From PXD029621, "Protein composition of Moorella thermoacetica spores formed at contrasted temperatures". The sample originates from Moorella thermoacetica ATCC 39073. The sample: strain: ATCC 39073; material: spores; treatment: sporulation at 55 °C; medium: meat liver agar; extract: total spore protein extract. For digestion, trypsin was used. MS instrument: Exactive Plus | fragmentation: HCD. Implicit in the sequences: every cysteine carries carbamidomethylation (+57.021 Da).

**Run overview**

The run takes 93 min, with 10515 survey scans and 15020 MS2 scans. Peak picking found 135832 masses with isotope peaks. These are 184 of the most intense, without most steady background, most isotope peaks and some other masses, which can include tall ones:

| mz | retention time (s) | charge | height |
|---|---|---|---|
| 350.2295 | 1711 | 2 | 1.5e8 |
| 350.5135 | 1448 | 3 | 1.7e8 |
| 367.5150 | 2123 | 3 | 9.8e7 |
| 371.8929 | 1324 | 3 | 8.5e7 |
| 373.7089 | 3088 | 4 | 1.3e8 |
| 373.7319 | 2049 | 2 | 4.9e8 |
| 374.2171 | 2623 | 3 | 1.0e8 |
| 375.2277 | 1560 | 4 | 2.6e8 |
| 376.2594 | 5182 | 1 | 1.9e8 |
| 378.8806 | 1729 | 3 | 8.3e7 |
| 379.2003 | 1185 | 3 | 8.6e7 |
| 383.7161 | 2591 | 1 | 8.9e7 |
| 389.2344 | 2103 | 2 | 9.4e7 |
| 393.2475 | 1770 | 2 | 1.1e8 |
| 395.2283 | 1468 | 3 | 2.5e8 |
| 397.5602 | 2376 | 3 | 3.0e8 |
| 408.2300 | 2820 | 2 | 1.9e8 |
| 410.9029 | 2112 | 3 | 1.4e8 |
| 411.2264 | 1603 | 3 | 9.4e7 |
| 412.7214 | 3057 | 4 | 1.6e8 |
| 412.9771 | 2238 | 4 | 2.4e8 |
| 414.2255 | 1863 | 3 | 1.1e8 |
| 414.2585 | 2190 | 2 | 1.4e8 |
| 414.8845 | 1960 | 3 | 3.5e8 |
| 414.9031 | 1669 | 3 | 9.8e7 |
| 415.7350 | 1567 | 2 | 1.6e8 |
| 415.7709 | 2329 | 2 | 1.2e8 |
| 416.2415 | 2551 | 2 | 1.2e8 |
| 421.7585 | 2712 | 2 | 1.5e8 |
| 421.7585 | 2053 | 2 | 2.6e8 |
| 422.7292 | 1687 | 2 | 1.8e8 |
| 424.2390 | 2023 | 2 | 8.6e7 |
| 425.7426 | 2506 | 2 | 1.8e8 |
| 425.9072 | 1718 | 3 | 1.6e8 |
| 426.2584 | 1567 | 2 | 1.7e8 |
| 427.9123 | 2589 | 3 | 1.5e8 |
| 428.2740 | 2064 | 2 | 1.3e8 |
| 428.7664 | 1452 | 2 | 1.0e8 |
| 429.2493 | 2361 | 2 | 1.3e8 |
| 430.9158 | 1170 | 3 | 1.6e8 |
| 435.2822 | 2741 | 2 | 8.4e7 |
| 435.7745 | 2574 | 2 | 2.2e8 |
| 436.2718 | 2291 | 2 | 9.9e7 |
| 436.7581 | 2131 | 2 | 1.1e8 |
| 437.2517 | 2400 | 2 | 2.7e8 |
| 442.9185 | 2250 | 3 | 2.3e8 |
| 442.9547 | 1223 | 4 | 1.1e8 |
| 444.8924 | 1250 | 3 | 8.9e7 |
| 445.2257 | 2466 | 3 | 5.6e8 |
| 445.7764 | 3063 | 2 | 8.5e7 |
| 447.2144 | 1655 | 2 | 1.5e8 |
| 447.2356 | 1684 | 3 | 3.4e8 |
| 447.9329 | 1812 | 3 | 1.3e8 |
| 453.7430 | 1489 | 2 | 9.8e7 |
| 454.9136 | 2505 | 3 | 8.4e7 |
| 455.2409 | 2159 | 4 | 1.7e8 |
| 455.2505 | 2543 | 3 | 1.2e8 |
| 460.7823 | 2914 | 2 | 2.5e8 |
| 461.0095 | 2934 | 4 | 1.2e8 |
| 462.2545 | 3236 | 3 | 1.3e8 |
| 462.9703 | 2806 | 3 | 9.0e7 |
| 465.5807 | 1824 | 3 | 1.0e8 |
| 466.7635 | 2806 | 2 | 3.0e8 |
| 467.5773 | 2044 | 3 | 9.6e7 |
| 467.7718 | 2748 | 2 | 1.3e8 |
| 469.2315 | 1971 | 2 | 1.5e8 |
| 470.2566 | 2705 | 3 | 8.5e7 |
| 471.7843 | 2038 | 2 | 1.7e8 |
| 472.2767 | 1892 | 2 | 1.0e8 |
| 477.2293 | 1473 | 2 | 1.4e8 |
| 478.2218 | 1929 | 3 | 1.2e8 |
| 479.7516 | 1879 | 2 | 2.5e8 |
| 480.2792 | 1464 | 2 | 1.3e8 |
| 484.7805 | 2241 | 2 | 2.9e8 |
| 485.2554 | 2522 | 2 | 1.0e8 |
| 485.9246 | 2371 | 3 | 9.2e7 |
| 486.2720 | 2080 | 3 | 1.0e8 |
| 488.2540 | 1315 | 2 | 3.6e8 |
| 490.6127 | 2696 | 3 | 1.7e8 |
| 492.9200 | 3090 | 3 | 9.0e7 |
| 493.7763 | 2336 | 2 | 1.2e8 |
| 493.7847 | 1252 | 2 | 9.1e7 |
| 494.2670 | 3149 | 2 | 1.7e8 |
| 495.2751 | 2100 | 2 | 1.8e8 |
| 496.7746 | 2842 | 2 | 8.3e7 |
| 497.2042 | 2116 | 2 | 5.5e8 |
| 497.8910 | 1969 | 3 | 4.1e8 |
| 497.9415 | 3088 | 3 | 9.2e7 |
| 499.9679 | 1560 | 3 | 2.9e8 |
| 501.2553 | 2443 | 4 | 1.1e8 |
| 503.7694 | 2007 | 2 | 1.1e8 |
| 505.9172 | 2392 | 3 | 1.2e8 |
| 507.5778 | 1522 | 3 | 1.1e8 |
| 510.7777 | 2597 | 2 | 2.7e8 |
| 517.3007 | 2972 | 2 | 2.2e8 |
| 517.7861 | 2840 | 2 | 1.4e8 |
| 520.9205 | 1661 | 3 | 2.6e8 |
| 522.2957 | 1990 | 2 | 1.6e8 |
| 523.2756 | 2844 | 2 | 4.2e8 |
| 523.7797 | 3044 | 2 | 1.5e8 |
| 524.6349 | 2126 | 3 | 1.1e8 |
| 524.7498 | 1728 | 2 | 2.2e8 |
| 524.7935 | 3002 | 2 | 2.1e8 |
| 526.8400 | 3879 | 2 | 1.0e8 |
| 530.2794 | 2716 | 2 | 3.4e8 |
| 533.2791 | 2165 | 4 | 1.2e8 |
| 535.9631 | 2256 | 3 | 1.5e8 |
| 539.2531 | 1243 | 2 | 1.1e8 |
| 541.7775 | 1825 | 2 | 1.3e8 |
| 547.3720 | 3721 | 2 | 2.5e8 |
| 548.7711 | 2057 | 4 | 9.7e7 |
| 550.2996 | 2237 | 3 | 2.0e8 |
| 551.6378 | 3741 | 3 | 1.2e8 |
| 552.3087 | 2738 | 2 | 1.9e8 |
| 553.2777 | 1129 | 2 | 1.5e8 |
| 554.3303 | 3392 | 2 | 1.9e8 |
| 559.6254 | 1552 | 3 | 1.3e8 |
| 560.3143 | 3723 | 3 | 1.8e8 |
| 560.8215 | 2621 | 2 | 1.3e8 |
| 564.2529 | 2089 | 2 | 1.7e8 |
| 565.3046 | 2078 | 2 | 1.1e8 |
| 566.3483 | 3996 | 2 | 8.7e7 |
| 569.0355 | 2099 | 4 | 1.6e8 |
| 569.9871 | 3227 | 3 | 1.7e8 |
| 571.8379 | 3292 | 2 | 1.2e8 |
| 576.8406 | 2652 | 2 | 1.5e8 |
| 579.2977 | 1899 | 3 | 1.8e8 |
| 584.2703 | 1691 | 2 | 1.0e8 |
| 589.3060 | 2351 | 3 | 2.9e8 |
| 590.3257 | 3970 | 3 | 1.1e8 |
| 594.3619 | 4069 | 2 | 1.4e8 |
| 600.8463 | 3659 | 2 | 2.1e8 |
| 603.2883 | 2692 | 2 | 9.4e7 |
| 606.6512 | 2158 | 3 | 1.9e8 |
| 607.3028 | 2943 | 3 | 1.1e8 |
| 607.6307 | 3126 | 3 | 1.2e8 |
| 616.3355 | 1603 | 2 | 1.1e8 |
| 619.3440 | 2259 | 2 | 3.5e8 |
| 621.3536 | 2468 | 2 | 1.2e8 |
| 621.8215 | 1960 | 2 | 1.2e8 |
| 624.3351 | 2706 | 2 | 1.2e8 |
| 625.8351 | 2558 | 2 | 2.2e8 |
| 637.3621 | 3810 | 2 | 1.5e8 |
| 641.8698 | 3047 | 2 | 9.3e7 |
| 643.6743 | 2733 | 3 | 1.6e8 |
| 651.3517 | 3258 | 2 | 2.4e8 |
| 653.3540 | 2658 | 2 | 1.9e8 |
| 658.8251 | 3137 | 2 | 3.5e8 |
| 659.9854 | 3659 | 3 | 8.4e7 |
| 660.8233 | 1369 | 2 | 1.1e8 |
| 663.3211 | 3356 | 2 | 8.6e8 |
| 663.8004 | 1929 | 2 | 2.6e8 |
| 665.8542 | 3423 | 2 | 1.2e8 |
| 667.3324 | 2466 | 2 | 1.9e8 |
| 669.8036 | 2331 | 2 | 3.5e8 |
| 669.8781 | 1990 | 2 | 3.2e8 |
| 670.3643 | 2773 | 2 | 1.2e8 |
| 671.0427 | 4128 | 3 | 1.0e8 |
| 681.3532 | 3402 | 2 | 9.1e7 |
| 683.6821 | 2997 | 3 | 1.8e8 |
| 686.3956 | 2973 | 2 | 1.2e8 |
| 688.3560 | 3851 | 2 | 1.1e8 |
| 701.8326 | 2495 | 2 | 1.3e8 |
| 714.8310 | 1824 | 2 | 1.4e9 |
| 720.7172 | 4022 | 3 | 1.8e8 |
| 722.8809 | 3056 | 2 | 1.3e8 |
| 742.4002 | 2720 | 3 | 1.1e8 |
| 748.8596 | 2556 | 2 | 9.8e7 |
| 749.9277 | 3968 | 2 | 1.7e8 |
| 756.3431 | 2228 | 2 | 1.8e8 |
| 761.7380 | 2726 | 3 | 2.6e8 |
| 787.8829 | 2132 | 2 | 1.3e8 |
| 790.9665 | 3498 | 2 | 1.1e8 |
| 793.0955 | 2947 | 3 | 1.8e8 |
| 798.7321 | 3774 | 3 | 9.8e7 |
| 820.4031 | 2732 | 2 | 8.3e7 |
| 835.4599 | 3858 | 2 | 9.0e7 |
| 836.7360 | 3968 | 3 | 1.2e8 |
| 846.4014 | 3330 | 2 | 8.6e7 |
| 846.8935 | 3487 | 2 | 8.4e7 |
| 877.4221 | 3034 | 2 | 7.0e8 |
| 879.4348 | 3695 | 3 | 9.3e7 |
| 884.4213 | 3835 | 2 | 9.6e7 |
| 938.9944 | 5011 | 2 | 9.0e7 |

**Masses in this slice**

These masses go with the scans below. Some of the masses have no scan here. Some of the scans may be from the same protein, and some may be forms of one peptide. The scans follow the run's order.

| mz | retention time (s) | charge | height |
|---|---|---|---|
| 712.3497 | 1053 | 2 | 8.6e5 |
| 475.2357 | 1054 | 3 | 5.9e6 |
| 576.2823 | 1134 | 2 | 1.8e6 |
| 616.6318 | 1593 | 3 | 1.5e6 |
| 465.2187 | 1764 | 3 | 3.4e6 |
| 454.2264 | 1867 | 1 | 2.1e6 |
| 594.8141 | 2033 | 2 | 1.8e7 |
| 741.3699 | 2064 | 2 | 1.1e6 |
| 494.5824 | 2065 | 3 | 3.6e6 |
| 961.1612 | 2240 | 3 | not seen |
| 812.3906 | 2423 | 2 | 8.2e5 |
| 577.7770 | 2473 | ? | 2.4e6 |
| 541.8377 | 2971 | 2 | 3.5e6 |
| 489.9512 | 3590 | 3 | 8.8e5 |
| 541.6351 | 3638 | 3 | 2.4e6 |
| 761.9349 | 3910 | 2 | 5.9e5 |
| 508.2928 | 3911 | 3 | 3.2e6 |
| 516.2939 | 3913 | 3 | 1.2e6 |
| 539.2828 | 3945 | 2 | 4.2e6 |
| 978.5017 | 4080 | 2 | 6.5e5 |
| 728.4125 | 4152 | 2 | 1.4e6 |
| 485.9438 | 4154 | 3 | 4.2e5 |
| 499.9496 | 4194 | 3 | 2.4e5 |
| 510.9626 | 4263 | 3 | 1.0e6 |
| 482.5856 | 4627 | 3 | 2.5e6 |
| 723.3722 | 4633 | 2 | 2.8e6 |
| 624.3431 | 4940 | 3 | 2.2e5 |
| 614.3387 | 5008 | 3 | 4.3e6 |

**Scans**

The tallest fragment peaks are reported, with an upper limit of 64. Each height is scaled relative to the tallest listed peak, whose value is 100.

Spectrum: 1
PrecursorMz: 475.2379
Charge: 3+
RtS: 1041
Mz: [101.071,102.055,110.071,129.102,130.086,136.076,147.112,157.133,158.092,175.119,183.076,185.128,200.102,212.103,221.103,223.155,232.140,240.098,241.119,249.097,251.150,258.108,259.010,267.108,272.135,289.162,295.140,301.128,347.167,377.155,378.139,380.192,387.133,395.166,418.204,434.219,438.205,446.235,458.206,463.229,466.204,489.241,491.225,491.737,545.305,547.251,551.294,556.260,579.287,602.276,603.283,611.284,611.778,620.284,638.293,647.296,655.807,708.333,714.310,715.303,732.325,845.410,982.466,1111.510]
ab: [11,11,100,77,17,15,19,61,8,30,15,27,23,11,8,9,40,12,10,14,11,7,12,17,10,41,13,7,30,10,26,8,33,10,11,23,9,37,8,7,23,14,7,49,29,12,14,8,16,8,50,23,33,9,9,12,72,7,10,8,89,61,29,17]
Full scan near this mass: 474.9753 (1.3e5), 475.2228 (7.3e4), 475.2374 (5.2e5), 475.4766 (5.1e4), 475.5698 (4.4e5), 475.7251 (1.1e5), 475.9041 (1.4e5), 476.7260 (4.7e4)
Ion assignments:
110.071  immonium H
732.325  y6
655.807  y11^2
157.133  a2
845.410  y7
603.283  y5
491.737  y8^2
289.162  y2
611.778  y10-17^2
175.119  y1
982.466  y8
185.128  b2
611.284  y10-18^2
466.204  AQEH internal
200.102  AQ internal
1111.510  y9
267.108  EH internal
579.287  b5
249.097  EH-18 internal
489.241  y4
551.294  a5
240.098  QE-18 internal
547.251  y9-18^2
647.296  y11-17^2
418.204  y3
251.150  HI internal
101.071  immonium Q
102.055  immonium E
272.135  y2-17
714.310  y6-18
395.166  QEH internal
377.155  QEH-18 internal
223.155  HI-28 internal
620.284  y10^2
556.260  y9^2
158.092  y1-17
715.303  y6-17
380.192  EHI internal
258.108  QE internal
Candidate sequences:
1. IAQEHIENAENR | 0.99
From: Transcriptional regulator, GntR family (Moth_0073, Q2RMC7)

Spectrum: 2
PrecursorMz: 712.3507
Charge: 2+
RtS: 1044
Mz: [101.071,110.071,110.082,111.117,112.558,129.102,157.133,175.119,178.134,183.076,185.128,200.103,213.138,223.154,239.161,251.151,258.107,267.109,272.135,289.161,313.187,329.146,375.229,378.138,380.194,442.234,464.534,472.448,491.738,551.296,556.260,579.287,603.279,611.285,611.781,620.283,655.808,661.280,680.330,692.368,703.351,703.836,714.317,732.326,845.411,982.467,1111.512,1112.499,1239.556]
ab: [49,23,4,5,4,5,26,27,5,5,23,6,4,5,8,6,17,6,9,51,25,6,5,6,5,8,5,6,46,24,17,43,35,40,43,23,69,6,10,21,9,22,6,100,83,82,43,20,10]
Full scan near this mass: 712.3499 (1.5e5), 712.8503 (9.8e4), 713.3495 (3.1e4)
Same neutral mass as scan 1, in a different charge state and at about the same time. The peaks in common include scan 1's y6, y7, y8, y8^2, y9, y9^2, y10^2 and y11^2.
Ion assignments:
732.326  y6
845.411  y7
982.467  y8
655.808  y11^2
289.161  y2
101.071  immonium Q
491.738  y8^2
579.287  b5
611.781  y10-17^2
1111.512  y9
611.285  y10-18^2
603.279  y5
175.119  y1
157.133  a2
313.187  b3
551.296  a5
110.071  immonium H
620.283  y10^2
185.128  b2
703.836  prec-17^2
692.368  b6
556.260  y9^2
258.107  QE internal
272.135  y2-17
703.351  prec-18^2
442.234  b4
267.109  EH internal
200.103  AQ internal
714.317  y6-18
251.151  HI internal
329.146  AQE internal
380.194  EHI internal
223.154  HI-28 internal
Candidate sequences:
1. IAQEHIENAENR | 0.99
From: Transcriptional regulator, GntR family (Moth_0073, Q2RMC7)

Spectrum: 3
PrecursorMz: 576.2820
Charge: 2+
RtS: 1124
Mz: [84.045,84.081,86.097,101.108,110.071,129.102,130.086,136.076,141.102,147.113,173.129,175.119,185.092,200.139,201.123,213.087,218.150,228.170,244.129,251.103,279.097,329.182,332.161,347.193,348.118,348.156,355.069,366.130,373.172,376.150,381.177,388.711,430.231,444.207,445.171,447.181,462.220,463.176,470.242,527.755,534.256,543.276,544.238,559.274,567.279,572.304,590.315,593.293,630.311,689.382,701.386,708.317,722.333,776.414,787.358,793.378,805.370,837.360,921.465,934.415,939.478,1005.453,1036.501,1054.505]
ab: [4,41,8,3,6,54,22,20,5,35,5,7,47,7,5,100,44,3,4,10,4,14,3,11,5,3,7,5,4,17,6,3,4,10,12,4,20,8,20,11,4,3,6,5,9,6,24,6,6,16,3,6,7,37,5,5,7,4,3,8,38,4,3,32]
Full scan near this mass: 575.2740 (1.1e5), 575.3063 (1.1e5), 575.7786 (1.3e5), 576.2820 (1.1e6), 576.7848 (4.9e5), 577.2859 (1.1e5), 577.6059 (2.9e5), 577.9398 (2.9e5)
Ion assignments: nothing assigned
Candidate sequences: unidentified

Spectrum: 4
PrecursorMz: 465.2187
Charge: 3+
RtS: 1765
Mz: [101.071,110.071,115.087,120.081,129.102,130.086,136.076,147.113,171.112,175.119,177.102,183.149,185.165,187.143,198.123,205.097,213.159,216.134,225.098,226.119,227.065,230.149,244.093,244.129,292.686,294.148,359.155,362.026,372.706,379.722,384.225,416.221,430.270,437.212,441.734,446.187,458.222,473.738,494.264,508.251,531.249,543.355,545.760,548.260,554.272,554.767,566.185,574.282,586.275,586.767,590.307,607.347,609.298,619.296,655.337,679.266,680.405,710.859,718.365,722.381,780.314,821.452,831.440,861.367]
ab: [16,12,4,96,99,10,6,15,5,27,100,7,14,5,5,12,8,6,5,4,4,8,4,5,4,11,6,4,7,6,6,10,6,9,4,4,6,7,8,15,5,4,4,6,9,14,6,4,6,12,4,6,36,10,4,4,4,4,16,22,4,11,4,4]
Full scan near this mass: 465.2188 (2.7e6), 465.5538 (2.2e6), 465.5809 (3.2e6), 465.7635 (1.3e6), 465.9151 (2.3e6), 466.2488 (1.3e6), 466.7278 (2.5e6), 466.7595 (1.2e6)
Ion assignments: nothing assigned
Candidate sequences: none found
Some peaks fit a peptide that may have been co-isolated: SKDDKVITAFDR/3 at m/z 465.58, with y1 175.119, b2 216.134, y3 437.212, b4 446.187, y4 508.251, b5 574.282, y5 609.298, y6 722.381, y7 821.452

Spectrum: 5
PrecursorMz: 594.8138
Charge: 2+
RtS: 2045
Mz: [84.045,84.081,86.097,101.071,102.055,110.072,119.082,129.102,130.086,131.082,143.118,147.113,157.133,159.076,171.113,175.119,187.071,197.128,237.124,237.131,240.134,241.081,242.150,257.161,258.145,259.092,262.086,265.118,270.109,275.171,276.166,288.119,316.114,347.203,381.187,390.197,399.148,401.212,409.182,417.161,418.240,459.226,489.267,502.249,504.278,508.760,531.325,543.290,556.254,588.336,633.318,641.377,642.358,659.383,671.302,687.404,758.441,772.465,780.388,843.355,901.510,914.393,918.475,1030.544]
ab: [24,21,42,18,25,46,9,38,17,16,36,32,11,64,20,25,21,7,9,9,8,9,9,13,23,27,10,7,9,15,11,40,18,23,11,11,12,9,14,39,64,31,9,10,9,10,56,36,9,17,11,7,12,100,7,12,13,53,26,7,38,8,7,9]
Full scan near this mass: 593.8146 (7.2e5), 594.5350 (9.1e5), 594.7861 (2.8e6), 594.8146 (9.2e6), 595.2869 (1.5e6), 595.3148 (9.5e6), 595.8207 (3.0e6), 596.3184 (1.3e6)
Ion assignments:
659.383  y6
159.076  b2
418.240  y4
531.325  y5
772.465  y7
86.097  immonium L/I
288.119  b3
417.161  b4
901.510  y8
259.092  EE internal
175.119  y1
102.055  immonium E
84.045  immonium E-18
347.203  y3
187.071  GE internal
316.114  GEE internal
101.071  immonium Q
131.082  a2
257.161  y5-18^2
399.148  b4-18
642.358  y6-17
276.166  y2
242.150  IQ internal
401.212  y4-17
1030.544  y9
270.109  b3-18
241.081  EE-18 internal
641.377  y6-18
Candidate sequences:
1. TGEEIQIAATR | 0.99
From: Bacterial nucleoid protein Hbs (Moth_0085, Q2RMB5)

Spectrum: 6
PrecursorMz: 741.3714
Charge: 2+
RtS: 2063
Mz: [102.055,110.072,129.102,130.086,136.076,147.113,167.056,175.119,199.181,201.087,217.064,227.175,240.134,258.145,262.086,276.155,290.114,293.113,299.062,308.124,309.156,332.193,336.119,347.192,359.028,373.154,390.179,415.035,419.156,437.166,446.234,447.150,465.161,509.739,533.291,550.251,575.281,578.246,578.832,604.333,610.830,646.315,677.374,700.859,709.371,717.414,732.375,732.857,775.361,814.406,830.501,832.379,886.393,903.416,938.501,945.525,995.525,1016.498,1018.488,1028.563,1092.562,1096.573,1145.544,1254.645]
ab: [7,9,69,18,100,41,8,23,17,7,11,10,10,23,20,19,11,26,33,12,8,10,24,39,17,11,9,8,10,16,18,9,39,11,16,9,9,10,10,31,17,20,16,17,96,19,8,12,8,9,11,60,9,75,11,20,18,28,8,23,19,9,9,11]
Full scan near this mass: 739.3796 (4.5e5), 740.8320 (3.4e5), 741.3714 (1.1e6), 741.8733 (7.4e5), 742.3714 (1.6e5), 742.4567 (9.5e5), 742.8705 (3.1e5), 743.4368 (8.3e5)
Ion assignments:
709.371  prec-64^2
129.102  y1-18
147.113  y1
347.192  y3
604.333  y6
1028.563  y10-64
258.145  y2-18
945.525  y9
262.086  b2
1092.562  y10
276.155  y2
717.414  y7
130.086  y1-17
610.830  y11^2
533.291  y5
732.857  prec-17^2
373.154  b3-17
509.739  b9-18^2
830.501  y8
578.832  y11-64^2
390.179  b3
102.055  immonium E
Candidate sequences:
1. M[Oxidation]NKM[Oxidation]DLIASVAEK | 0.99
From: Bacterial nucleoid protein Hbs (Moth_0085, Q2RMB5)

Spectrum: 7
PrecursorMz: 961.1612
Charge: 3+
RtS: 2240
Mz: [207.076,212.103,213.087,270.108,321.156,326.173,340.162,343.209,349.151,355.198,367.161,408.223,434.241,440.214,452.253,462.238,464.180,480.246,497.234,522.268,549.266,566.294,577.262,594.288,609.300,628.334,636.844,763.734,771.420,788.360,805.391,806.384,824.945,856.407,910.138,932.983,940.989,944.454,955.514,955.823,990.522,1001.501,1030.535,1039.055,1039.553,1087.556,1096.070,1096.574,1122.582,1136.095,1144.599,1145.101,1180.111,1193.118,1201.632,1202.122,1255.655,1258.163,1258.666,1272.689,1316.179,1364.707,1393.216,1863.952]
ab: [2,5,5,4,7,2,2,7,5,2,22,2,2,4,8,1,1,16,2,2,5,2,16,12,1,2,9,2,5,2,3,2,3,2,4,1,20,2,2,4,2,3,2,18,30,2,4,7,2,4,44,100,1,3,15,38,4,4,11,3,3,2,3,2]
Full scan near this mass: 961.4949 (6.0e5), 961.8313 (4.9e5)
Ion assignments:
1145.101  y21^2 iso1
1144.599  y21^2
1039.553  y19^2 iso1
367.161  b4
940.989  y17^2
1039.055  y19^2
480.246  b5
577.262  b6-17
1201.632  y22^2
594.288  b6
1258.666  y23^2 iso1
636.844  y11^2
452.253  a5
1096.574  y20^2 iso1
343.209  y3
349.151  b4-18
771.420  y14^2
213.087  PD internal
212.103  NP internal
1258.163  y23^2
1136.095  y21-17^2
1096.070  y20^2
440.214  PDIN internal
1255.655  y11-17
270.108  GPD internal
805.391  b8
1001.501  b10
1193.118  y22-17^2
1272.689  y11
628.334  y11-17^2
326.173  PDI internal
340.162  PNQ internal
408.223  PNPV internal
788.360  b8-17
566.294  a6
1087.556  y20-17^2
990.522  y18^2
1030.535  y19-17^2
1863.952  y17-17
462.238  b5-18
609.300  PNQPAT internal
Candidate sequences:
1. PGPDINPNPVPNQPATPPPQPQREPAR | 0.90
From: ATP-dependent Clp protease proteolytic subunit ClpP (Moth_1071, Q2RJK4)

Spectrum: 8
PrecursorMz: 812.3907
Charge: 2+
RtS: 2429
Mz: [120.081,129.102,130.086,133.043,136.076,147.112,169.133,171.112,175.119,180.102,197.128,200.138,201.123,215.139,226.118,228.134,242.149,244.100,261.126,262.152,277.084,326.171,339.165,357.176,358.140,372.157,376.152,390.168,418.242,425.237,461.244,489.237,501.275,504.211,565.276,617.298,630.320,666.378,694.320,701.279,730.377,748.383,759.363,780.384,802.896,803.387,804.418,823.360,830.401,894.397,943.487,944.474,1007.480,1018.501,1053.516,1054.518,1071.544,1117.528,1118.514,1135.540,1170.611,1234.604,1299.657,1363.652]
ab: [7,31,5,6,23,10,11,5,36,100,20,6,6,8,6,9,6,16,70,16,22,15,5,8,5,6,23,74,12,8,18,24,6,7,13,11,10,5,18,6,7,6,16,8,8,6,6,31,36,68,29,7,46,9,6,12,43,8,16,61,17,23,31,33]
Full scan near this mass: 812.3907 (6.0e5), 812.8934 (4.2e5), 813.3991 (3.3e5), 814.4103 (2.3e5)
Ion assignments:
390.168  b3
261.126  b2
894.397  y8
1135.540  y10
1007.480  y9
1071.544  y10-64
175.119  y1
830.401  y8-64
1363.652  y12
823.360  y7
1299.657  y12-64
943.487  y9-64
489.237  b4
1234.604  y11
376.152  M[Oxidation]EV internal
277.084  M[Oxidation]E internal
197.128  b2-64
694.320  y6
461.244  a4
1170.611  y11-64
262.152  y2
1118.514  y10-17
759.363  y7-64
326.171  b3-64
565.276  y5
418.242  y4
617.298  b5
630.320  y6-64
228.134  VQ internal
1117.528  y10-18
425.237  b4-64
357.176  EVQ internal
730.377  b6
504.211  M[Oxidation]EVQ internal
803.387  prec-18^2
372.157  b3-18
242.149  QL internal
501.275  y5-64
200.138  VQ-28 internal
339.165  EVQ-18 internal
666.378  b6-64
358.140  M[Oxidation]EV-18 internal
Candidate sequences:
1. LM[Oxidation]EVQLAEEM[Oxidation]GVSR | 0.99
From: Transcriptional regulator, GntR family (Moth_0073, Q2RMC7)

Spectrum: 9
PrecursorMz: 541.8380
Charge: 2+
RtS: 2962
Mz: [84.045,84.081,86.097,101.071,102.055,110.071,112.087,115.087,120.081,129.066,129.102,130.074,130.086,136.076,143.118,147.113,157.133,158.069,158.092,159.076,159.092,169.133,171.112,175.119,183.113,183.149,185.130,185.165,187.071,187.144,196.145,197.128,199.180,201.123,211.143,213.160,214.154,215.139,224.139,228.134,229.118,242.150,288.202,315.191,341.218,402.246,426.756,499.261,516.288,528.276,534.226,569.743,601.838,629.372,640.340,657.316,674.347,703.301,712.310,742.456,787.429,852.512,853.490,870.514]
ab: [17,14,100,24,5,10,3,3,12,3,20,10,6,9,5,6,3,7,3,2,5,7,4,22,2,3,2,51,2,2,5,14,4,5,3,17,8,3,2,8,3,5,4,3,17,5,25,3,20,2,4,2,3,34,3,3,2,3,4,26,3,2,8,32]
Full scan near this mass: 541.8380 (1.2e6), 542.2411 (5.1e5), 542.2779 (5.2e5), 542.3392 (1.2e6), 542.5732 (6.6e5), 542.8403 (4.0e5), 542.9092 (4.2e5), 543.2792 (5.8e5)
Ion assignments:
86.097  immonium L/I
185.165  a2
629.372  y5
870.514  y7
742.456  y6
101.071  immonium Q
175.119  y1
516.288  y4
84.045  immonium Q-17
213.160  b2
341.218  b3
214.154  QI-28 internal
228.134  VQ internal
853.490  y7-17
242.150  QI internal
402.246  y3
288.202  y2
499.261  y4-17
315.191  y5^2
112.087  immonium R-17
158.092  y1-17
Candidate sequences:
1. LVQIINNLR | 0.99
From: Transcriptional regulator, GntR family (Moth_0073, Q2RMC7)

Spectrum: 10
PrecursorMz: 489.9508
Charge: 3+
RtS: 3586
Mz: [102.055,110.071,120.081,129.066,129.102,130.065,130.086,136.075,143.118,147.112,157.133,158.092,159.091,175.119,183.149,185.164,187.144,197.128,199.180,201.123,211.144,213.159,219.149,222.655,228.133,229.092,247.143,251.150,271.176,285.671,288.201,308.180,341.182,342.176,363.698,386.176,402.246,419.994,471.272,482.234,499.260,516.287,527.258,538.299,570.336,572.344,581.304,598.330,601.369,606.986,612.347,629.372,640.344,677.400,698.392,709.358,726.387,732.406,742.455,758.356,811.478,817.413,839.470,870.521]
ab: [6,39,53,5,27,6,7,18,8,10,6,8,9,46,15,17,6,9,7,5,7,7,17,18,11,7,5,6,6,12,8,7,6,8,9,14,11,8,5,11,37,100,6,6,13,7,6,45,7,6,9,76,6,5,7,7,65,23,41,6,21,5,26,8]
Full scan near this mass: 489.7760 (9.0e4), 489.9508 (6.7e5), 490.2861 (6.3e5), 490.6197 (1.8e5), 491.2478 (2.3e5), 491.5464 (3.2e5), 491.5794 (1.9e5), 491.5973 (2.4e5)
Against scan 9, the neutral mass is about 385.17 Da heavier. Recurring here: that scan's y1, y2, y3, y4, y5, y6 and y7. Shifted by that mass: that scan's b2 to 598.330 (b5 here), b3 to 726.387 (b6 here).
Ion assignments:
516.287  y4
629.372  y5
726.387  b6
175.119  y1
598.330  b5
742.455  y6
499.260  b4
839.470  b7
811.478  a7
185.164  LV-28 internal
386.176  b3
570.336  a5
402.246  y3
228.133  VQ internal
482.234  b4-17
612.347  y5-17
363.698  b6^2
870.521  y7
158.092  y1-17
342.176  INN internal
288.201  y2
698.392  a6
229.092  NN internal
213.159  LV internal
709.358  b6-17
271.176  y2-17
581.304  b5-17
677.400  y11^2
Candidate sequences:
1. NDRLVQIINNLR | 0.99
From: Transcriptional regulator, GntR family (Moth_0073, Q2RMC7)

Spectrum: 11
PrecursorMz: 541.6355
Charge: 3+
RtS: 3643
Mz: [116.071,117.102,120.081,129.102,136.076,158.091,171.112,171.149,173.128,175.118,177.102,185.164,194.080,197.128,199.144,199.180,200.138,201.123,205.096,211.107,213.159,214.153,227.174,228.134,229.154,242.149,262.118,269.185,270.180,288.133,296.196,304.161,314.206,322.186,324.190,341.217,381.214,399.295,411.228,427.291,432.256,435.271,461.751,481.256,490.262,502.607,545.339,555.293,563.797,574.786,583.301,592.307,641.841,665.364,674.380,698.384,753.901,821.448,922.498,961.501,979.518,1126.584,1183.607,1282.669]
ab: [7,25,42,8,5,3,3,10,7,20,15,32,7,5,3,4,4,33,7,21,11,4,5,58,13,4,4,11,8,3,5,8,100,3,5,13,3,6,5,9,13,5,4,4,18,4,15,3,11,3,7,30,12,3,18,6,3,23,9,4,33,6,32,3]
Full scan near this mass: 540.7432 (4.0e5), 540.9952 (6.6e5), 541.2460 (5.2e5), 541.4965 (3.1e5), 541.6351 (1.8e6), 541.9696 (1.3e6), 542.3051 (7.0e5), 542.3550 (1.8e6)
Ion assignments:
228.134  b2
120.081  immonium F
979.518  y8
185.164  LV-28 internal
1183.607  y10
592.307  y10^2
821.448  y6
211.107  b2-17
175.118  y1
674.380  y5
490.262  y8^2
545.339  y4
177.102  GF-28 internal
341.217  b3
432.256  y3
641.841  y11^2
213.159  LV internal
563.797  y9^2
922.498  y7
304.161  y2
270.180  LVG internal
583.301  y10-18^2
205.096  GF internal
698.384  y12^2
1126.584  y9
324.190  b3-17
411.228  y6^2
481.256  y8-18^2
214.153  QL-28 internal
461.751  y7^2
262.118  GFG internal
200.138  a2
242.149  QL internal
961.501  y8-18
753.901  y13-17^2
158.091  y1-17
1282.669  y11
Candidate sequences:
1. VQLVGFGTFEIKER | 0.99
From: Bacterial nucleoid protein Hbs (Moth_0085, Q2RMB5)

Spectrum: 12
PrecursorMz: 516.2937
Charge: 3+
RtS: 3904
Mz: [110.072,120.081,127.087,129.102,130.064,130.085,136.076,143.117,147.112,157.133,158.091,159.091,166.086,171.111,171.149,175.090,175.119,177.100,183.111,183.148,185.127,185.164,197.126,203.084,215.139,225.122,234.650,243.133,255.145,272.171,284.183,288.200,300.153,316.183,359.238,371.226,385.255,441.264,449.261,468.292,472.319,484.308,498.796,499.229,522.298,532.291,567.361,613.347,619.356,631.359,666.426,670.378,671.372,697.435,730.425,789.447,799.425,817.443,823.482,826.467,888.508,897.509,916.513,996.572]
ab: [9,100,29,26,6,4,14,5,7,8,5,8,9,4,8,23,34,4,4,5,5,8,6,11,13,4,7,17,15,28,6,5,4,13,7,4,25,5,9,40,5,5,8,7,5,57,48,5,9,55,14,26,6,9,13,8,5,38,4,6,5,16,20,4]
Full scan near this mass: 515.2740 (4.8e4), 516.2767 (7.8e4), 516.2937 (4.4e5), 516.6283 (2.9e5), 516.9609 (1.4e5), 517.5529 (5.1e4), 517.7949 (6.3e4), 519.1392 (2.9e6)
Ion assignments:
120.081  immonium F
532.291  y4
631.359  y5
567.361  y5-64
468.292  y4-64
817.443  b7
175.119  y1
272.171  y2
670.378  b6
385.255  y3
916.513  b8
243.133  LE internal
255.145  y2-17
666.426  y6-64
215.139  LE-28 internal
730.425  y6
316.183  y5^2
789.447  a7
284.183  y5-64^2
158.091  y1-17
484.308  b4
371.226  b3
225.122  LE-18 internal
300.153  LEG internal
Candidate sequences:
1. KLELEGFVVM[Oxidation]IPR | 0.99
From: Transcriptional regulator, GntR family (Moth_0073, Q2RMC7)

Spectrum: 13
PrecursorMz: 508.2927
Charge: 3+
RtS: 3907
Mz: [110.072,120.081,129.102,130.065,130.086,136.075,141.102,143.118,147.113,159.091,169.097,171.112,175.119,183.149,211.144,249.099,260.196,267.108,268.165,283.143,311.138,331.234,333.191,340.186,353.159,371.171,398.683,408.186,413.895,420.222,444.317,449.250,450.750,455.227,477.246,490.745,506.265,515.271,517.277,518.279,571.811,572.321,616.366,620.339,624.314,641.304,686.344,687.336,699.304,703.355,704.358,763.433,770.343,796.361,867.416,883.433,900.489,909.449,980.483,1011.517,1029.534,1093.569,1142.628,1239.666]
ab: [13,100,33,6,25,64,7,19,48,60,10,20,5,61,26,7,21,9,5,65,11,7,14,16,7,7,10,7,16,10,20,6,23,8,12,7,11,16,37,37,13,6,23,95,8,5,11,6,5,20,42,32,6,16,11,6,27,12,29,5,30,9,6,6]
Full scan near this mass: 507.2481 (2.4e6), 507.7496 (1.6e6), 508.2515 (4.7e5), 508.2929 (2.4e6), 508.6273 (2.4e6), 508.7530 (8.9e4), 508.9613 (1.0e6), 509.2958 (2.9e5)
Ion assignments:
120.081  immonium F
620.339  y11^2
183.149  IP-28 internal
147.113  y1
129.102  y1-18
763.433  y7
1029.534  y9
900.489  y8
211.144  IP internal
130.086  y1-17
616.366  y6
450.750  y8^2
260.196  y2
171.112  b2
444.317  y4
143.118  a2
515.271  y9^2
413.895  y11^3
340.186  PIE internal
571.811  y10^2
110.072  immonium H
477.246  PIEH internal
506.265  y9-18^2
267.108  EH internal
624.314  PIEHF internal
249.099  EH-18 internal
331.234  y3
1239.666  y11
1142.628  y10
268.165  GIP internal
1011.517  y9-18
Candidate sequences:
1. LGIPIEHFGDLALK | 0.99
From: CoA enzyme activase (Moth_1149, Q2RJC6)

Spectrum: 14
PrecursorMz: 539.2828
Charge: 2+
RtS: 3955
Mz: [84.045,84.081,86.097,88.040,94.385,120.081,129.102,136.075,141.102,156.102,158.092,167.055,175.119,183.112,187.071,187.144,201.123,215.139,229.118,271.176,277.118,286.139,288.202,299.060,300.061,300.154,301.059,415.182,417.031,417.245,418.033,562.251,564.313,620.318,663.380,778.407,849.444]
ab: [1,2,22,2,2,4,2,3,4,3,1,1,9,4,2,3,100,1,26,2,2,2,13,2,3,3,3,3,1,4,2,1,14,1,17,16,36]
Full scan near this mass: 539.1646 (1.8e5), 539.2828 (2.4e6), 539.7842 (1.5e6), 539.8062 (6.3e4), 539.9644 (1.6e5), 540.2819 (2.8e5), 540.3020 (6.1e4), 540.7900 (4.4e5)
Ion assignments:
201.123  a2
849.444  y7
229.118  b2
86.097  immonium L/I
663.380  y5
778.407  y6
564.313  y4
288.202  y2
175.119  y1
120.081  immonium F
417.245  y3
415.182  b4
300.154  b3
88.040  a1
271.176  y2-17
277.118  FE internal
286.139  ADV internal
187.071  AD internal
158.092  y1-17
84.045  immonium E-18
Candidate sequences:
1. DIADVFEIR | 0.99
From: Transcriptional regulator, GntR family (Moth_0073, Q2RMC7)

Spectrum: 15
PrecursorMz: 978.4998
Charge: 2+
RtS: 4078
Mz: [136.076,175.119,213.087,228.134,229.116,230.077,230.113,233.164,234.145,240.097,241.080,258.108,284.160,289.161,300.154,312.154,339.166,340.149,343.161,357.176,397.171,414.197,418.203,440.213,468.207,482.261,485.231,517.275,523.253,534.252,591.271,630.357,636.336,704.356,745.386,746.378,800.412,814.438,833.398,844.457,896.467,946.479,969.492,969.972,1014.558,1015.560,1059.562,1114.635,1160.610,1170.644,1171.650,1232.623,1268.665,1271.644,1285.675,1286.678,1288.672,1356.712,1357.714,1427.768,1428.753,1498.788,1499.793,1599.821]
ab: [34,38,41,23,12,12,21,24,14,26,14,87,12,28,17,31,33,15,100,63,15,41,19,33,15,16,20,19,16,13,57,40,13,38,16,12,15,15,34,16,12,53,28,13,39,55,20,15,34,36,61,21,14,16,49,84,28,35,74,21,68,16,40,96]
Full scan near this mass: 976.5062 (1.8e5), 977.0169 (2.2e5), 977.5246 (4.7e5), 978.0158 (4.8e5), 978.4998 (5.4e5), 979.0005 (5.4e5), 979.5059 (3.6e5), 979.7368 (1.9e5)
Ion assignments:
343.161  DVQ internal
1599.821  y15
258.108  b2
357.176  b3
591.271  y6
946.479  y9
704.356  y7
1160.610  y11
833.398  y8
339.166  b3-18
440.213  PDVQ internal
312.154  VPD internal
1288.672  y12
969.492  prec-18^2
240.097  b2-18
228.134  IGG internal
230.113  a2
1059.562  y10
300.154  EIG internal
1271.644  y12-17
800.412  y15^2
340.149  b3-17
241.080  b2-17
234.145  y2
534.252  y5
Candidate sequences:
1. QEVPDVQTILEIGGQDSK | 0.99
From: CoA enzyme activase (Moth_1149, Q2RJC6)

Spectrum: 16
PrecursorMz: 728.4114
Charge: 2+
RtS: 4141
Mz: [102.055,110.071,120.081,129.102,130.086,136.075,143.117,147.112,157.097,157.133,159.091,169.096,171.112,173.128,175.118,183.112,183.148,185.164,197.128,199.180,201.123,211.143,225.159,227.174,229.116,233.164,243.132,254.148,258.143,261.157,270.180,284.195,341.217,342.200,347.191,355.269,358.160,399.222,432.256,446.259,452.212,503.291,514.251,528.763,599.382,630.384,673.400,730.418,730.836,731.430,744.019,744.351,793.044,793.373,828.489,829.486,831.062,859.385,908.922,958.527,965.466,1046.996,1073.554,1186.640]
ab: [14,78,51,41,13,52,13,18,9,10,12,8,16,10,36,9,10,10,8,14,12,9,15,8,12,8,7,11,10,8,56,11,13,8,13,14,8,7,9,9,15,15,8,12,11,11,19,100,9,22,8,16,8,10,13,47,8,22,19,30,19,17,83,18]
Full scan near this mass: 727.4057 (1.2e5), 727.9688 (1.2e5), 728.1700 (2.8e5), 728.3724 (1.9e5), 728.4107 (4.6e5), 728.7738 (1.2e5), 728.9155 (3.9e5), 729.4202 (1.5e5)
Ion assignments:
730.418  y8
1073.554  y11
270.180  b3
829.486  y9
129.102  a2
175.118  y1
958.527  y10
673.400  y7
1186.640  y12
503.291  y5
102.055  immonium E
528.763  y11-17^2
284.195  GLI internal
258.143  SAV internal
432.256  y4
157.097  b2
358.160  IDE internal
342.200  LID internal
399.222  GLID internal
Candidate sequences:
1. VGLIDEVGGLASAVR | 0.99
From: ATP-dependent Clp protease proteolytic subunit ClpP (Moth_1071, Q2RJK4)

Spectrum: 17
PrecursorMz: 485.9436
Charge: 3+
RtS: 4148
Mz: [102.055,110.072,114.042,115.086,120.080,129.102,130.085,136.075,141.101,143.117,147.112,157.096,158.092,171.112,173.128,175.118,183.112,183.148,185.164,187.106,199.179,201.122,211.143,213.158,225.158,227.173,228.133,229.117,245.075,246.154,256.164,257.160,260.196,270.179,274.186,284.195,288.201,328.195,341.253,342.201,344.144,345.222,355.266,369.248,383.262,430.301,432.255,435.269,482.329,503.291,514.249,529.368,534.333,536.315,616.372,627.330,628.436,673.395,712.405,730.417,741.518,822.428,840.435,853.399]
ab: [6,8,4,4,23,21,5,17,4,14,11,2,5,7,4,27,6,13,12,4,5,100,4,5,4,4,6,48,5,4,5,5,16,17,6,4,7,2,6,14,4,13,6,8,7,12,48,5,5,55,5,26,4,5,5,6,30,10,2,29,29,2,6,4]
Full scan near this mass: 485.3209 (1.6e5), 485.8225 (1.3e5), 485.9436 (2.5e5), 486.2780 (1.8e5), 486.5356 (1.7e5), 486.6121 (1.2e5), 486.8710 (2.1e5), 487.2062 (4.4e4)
Same neutral mass as scan 16, in a different charge state and at about the same time. Recurring here: scan 16's b2, b3, y1, y4, y5, y7 and y8.
Ion assignments:
503.291  y5
432.255  y4
730.417  y8
175.118  y1
129.102  a2
270.179  b3
342.201  LID internal
345.222  y3
673.395  y7
383.262  b4
627.330  b6
274.186  y2
102.055  immonium E
228.133  GGL internal
355.266  a4
840.435  b9
616.372  y6
257.160  y2-17
158.092  y1-17
284.195  GLI internal
344.144  DEV internal
712.405  y8-18
822.428  b9-18
328.195  y3-17
157.096  b2
Candidate sequences:
1. VGLIDEVGGLASAVR | 0.99
From: ATP-dependent Clp protease proteolytic subunit ClpP (Moth_1071, Q2RJK4)

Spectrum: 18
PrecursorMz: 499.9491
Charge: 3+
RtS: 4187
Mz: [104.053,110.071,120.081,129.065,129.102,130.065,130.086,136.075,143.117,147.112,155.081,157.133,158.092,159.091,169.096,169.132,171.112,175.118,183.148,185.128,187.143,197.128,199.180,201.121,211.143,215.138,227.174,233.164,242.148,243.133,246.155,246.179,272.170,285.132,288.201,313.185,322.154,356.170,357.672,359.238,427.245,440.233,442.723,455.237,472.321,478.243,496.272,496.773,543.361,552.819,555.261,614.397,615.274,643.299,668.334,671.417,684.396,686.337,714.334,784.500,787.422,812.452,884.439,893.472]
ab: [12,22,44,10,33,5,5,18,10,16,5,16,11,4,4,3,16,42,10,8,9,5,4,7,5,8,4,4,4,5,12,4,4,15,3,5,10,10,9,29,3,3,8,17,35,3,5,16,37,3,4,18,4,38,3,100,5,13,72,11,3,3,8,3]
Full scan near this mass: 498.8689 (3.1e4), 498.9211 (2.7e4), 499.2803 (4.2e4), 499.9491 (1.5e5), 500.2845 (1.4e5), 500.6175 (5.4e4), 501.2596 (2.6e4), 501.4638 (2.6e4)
Ion assignments:
671.417  y7
714.334  b7
120.081  immonium F
175.118  y1
643.299  b6
543.361  y5
472.321  y4
359.238  y3
110.071  immonium H
614.397  y6
455.237  b4
171.112  AV internal
157.133  AL-28 internal
285.132  b2
686.337  a7
104.053  immonium M
246.155  y2
158.092  y1-17
784.500  y8
143.117  AV-28 internal
129.065  GA internal
322.154  b6^2
356.170  b3
357.672  b7^2
884.439  b9
185.128  AL internal
442.723  b9^2
313.185  ALGA internal
199.180  LL-28 internal
242.148  GAL internal
227.174  LL internal
478.243  b10^2
427.245  a4
Candidate sequences:
1. HFAVMGALGAALLAR | 0.99
From: CoA enzyme activase (Moth_1149, Q2RJC6)

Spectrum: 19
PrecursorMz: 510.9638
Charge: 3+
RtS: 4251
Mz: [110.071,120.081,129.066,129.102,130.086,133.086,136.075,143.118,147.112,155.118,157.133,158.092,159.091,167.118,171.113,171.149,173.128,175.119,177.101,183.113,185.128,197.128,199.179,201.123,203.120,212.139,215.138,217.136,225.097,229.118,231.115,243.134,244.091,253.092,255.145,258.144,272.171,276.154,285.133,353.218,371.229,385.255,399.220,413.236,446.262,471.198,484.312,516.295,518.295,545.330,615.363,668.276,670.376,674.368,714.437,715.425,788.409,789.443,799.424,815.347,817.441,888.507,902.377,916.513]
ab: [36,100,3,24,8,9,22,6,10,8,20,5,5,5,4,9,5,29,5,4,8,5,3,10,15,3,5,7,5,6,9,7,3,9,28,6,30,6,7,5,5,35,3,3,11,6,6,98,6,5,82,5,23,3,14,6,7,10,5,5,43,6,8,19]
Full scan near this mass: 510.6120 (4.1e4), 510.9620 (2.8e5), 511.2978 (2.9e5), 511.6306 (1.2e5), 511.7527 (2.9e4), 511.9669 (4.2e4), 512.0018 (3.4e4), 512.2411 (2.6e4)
Relative to scan 12, the neutral mass is about 15.99 Da lighter. The peaks in common include that scan's b3, b4, b6, b7, b8, y1, y2 and y3. Shifted by that mass: that scan's y4 to 516.295, y5 to 615.363, y6 to 714.437.
Ion assignments:
120.081  immonium F
516.295  y4
615.363  y5
817.441  b7
385.255  y3
272.171  y2
175.119  y1
255.145  y2-17
670.376  b6
916.513  b8
203.120  VM-28 internal
714.437  y6
231.115  VM internal
243.134  LE internal
484.312  b4
215.138  LE-28 internal
371.229  b3
353.218  b3-18
158.092  y1-17
Candidate sequences:
1. KLELEGFVVMIPR | 0.99
From: Transcriptional regulator, GntR family (Moth_0073, Q2RMC7)

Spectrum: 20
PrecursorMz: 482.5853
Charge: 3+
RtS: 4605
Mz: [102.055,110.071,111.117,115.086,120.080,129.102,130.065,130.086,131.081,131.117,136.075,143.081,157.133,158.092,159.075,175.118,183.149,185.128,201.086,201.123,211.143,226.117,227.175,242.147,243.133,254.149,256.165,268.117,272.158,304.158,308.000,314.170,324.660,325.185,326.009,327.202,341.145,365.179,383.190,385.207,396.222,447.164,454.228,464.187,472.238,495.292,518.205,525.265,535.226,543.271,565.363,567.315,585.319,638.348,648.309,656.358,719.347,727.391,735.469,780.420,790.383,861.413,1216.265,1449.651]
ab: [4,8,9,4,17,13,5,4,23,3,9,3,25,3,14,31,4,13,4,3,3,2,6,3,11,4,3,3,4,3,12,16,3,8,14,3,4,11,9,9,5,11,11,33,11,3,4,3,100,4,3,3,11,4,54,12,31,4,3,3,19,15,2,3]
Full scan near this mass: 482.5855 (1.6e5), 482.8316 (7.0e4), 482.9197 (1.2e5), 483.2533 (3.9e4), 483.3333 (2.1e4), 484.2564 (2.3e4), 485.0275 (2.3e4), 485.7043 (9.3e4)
Ion assignments:
535.226  y4
648.309  y5
464.187  y3
719.347  y6
175.118  y1
157.133  AL-28 internal
131.081  a2
790.383  y7
314.170  ALE internal
861.413  y8
159.075  b2
185.128  AL internal
656.358  b7
243.133  LE internal
447.164  y3-17
454.228  b5-18
585.319  b6
472.238  b5
383.190  b4-18
385.207  ALEA internal
638.348  b7-18
115.086  AA-28 internal
518.205  y4-17
727.391  b8
272.158  b3
201.086  EA internal
254.149  b3-18
102.055  immonium E
327.202  ALAA internal
158.092  y1-17
304.158  y2
256.165  ALA internal
324.660  y5^2
567.315  b6-18
143.081  AA internal
268.117  y4^2
780.420  b9-18
Candidate sequences:
1. SALEALAAALACER | 0.99
From: Transcriptional regulator, GntR family (Moth_0073, Q2RMC7)

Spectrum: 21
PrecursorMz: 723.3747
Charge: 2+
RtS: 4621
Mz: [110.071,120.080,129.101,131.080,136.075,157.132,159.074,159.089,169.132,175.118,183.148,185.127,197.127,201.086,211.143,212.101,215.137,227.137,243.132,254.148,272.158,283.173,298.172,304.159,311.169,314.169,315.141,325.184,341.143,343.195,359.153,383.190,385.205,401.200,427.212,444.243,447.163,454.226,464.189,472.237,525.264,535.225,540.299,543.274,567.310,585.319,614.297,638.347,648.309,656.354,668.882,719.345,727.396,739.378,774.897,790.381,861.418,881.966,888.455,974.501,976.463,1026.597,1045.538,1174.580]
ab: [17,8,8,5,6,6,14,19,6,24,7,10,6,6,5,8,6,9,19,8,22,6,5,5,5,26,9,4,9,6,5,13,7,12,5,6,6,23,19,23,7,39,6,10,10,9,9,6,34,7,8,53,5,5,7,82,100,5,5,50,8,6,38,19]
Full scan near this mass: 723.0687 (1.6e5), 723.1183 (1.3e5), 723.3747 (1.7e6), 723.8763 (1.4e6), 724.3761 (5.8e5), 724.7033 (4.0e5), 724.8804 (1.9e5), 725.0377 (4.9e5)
Same neutral mass as scan 20, at another charge and at about the same time. Shared peaks include scan 20's y1, y2, y3, y4, y5, y6, y7 and y8.
Ion assignments:
861.418  y8
790.381  y7
719.345  y6
974.501  y9
535.225  y4
1045.538  y10
648.309  y5
314.169  ALE internal
175.118  y1
454.226  b5-18
472.237  b5
272.158  b3
243.132  LE internal
1174.580  y11
464.189  y3
159.074  b2
383.190  b4-18
401.200  b4
185.127  AL internal
567.310  b6-18
585.319  b6
254.148  b3-18
385.205  ALEA internal
656.354  b7
638.347  b7-18
215.137  LE-28 internal
447.163  y3-17
201.086  EA internal
157.132  AL-28 internal
444.243  a5
727.396  b8
131.080  a2
304.159  y2
Candidate sequences:
1. SALEALAAALACER | 0.99
From: Transcriptional regulator, GntR family (Moth_0073, Q2RMC7)

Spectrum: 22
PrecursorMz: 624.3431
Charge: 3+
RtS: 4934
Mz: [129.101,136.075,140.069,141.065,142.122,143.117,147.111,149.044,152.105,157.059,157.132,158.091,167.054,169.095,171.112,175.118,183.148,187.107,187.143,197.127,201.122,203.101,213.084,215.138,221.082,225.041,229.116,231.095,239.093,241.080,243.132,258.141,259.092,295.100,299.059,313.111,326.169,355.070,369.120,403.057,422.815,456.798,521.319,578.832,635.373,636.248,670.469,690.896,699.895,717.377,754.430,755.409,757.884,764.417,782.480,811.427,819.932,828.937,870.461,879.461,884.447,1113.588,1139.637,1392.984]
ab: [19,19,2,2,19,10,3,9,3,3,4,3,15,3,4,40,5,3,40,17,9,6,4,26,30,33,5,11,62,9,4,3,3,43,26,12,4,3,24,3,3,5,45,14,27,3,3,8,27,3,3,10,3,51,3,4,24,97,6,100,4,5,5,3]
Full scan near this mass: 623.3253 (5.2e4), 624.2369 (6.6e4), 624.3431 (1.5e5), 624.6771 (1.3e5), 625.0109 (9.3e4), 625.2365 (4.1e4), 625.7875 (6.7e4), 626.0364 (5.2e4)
Ion assignments:
879.461  y14^2
828.937  y13^2
764.417  y12^2
521.319  y8^2
187.143  a2
175.118  y1
635.373  y10^2
699.895  y11^2
215.138  b2
819.932  y13-18^2
197.127  b2-18
578.832  y9^2
231.095  TE internal
755.409  y12-18^2
241.080  EE-18 internal
201.122  LD-28 internal
690.896  y11-18^2
203.101  TE-28 internal
870.461  y14-18^2
456.798  y7^2
1139.637  y9-17
229.116  LD internal
213.084  TE-18 internal
326.169  b3-18
243.132  EL internal
782.480  y6-17
670.469  y5
158.091  y1-17
259.092  EE internal
Candidate sequences:
1. ITEEELDELERLLIR | 0.99
From: Transcriptional regulator, GntR family (Moth_0073, Q2RMC7)

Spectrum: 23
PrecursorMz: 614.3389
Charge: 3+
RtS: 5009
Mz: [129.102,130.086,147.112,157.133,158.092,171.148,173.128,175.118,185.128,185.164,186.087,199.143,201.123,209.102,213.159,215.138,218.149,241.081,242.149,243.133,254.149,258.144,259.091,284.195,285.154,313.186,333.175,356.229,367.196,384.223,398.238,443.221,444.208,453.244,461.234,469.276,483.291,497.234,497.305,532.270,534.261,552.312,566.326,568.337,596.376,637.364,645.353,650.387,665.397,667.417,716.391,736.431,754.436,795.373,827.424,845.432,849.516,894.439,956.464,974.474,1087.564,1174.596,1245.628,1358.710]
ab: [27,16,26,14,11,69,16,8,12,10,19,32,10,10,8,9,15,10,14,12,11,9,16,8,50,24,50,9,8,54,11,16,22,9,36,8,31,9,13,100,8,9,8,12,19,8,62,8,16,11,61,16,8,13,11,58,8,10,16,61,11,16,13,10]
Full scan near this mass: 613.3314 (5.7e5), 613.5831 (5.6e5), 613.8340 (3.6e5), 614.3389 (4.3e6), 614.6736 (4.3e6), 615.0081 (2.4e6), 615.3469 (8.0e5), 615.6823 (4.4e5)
Ion assignments:
532.270  y5
171.148  a2
645.353  y6
716.391  y7
974.474  y9
845.432  y8
384.223  b4
285.154  VNA internal
333.175  y3
461.234  y4
199.143  b2
483.291  b5
129.102  y1-18
147.112  y1
313.186  b3
444.208  y4-17
186.087  NA internal
596.376  b6
173.128  SI-28 internal
1174.596  y11
736.431  b8-18
956.464  y9-18
130.086  y1-17
443.221  y4-18
259.091  EE internal
157.133  LA-28 internal
1245.628  y12
243.133  IE internal
185.128  LA internal
667.417  b7
398.238  NAVL internal
827.424  y8-18
158.092  NA-28 internal
1087.564  y10
201.123  SI internal
241.081  EE-18 internal
185.164  VL-28 internal
1358.710  y13
258.144  y2-18
215.138  IE-28 internal
356.229  a4
213.159  VL internal
367.196  b4-17
754.436  b8
284.195  AVL internal
650.387  b7-17
849.516  b9-18
Candidate sequences:
1. VVNAVLASIEEALAQGEK | 0.99
From: Bacterial nucleoid protein Hbs (Moth_0085, Q2RMB5)

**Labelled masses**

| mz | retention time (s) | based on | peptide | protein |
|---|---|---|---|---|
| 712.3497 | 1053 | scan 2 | IAQEHIENAENR | Transcriptional regulator, GntR family (Q2RMC7) |
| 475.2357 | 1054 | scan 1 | IAQEHIENAENR | Transcriptional regulator, GntR family (Q2RMC7) |
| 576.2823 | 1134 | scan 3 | unknown | - |
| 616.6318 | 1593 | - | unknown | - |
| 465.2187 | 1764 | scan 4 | unknown | - |
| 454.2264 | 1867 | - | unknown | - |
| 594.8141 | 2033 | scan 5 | TGEEIQIAATR | Bacterial nucleoid protein Hbs (Q2RMB5) |
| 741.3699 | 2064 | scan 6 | M[Oxidation]NKM[Oxidation]DLIASVAEK | Bacterial nucleoid protein Hbs (Q2RMB5) |
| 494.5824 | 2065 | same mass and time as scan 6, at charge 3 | M[Oxidation]NKM[Oxidation]DLIASVAEK | Bacterial nucleoid protein Hbs (Q2RMB5) |
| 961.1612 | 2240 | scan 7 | PGPDINPNPVPNQPATPPPQPQREPAR | ATP-dependent Clp protease proteolytic subunit ClpP (Q2RJK4) |
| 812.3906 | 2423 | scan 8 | LM[Oxidation]EVQLAEEM[Oxidation]GVSR | Transcriptional regulator, GntR family (Q2RMC7) |
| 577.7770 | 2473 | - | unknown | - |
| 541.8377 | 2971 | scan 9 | LVQIINNLR | Transcriptional regulator, GntR family (Q2RMC7) |
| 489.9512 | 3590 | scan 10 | NDRLVQIINNLR | Transcriptional regulator, GntR family (Q2RMC7) |
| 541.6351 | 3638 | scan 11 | VQLVGFGTFEIKER | Bacterial nucleoid protein Hbs (Q2RMB5) |
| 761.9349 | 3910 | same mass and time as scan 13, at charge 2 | LGIPIEHFGDLALK | CoA enzyme activase (Q2RJC6) |
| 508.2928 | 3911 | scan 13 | LGIPIEHFGDLALK | CoA enzyme activase (Q2RJC6) |
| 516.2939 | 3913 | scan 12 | KLELEGFVVM[Oxidation]IPR | Transcriptional regulator, GntR family (Q2RMC7) |
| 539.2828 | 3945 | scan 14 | DIADVFEIR | Transcriptional regulator, GntR family (Q2RMC7) |
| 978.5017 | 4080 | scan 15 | QEVPDVQTILEIGGQDSK | CoA enzyme activase (Q2RJC6) |
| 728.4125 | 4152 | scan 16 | VGLIDEVGGLASAVR | ATP-dependent Clp protease proteolytic subunit ClpP (Q2RJK4) |
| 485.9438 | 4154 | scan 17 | VGLIDEVGGLASAVR | ATP-dependent Clp protease proteolytic subunit ClpP (Q2RJK4) |
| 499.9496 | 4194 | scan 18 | HFAVMGALGAALLAR | CoA enzyme activase (Q2RJC6) |
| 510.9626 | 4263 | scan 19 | KLELEGFVVMIPR | Transcriptional regulator, GntR family (Q2RMC7) |
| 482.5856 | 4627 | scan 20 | SALEALAAALACER | Transcriptional regulator, GntR family (Q2RMC7) |
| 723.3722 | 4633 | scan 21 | SALEALAAALACER | Transcriptional regulator, GntR family (Q2RMC7) |
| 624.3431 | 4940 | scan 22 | ITEEELDELERLLIR | Transcriptional regulator, GntR family (Q2RMC7) |
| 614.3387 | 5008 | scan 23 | VVNAVLASIEEALAQGEK | Bacterial nucleoid protein Hbs (Q2RMB5) |

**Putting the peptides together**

- Scans 1, 2, 8, 9, 10, 12, 14, 19, 20, 21 and 22: 8 peptides of Transcriptional regulator, GntR family (Moth_0073, Q2RMC7). These scans cover residues 38-51, 60-72, 84-121, 151-162 and 204-215 of its 232 residues.
- Scans 5, 6, 11 and 23: 4 peptides of Bacterial nucleoid protein Hbs (Moth_0085, Q2RMB5). These scans cover residues 1-13, 24-55 and 65-75 of its 91 residues.
- Scans 7, 16 and 17: 2 peptides of ATP-dependent Clp protease proteolytic subunit ClpP (Moth_1071, Q2RJK4). These scans cover residues 2-28 and 228-242 of its 259 residues.
- Scans 13, 15 and 18: 3 peptides of CoA enzyme activase (Moth_1149, Q2RJC6). These scans cover residues 94-111, 144-157 and 244-258 of its 320 residues.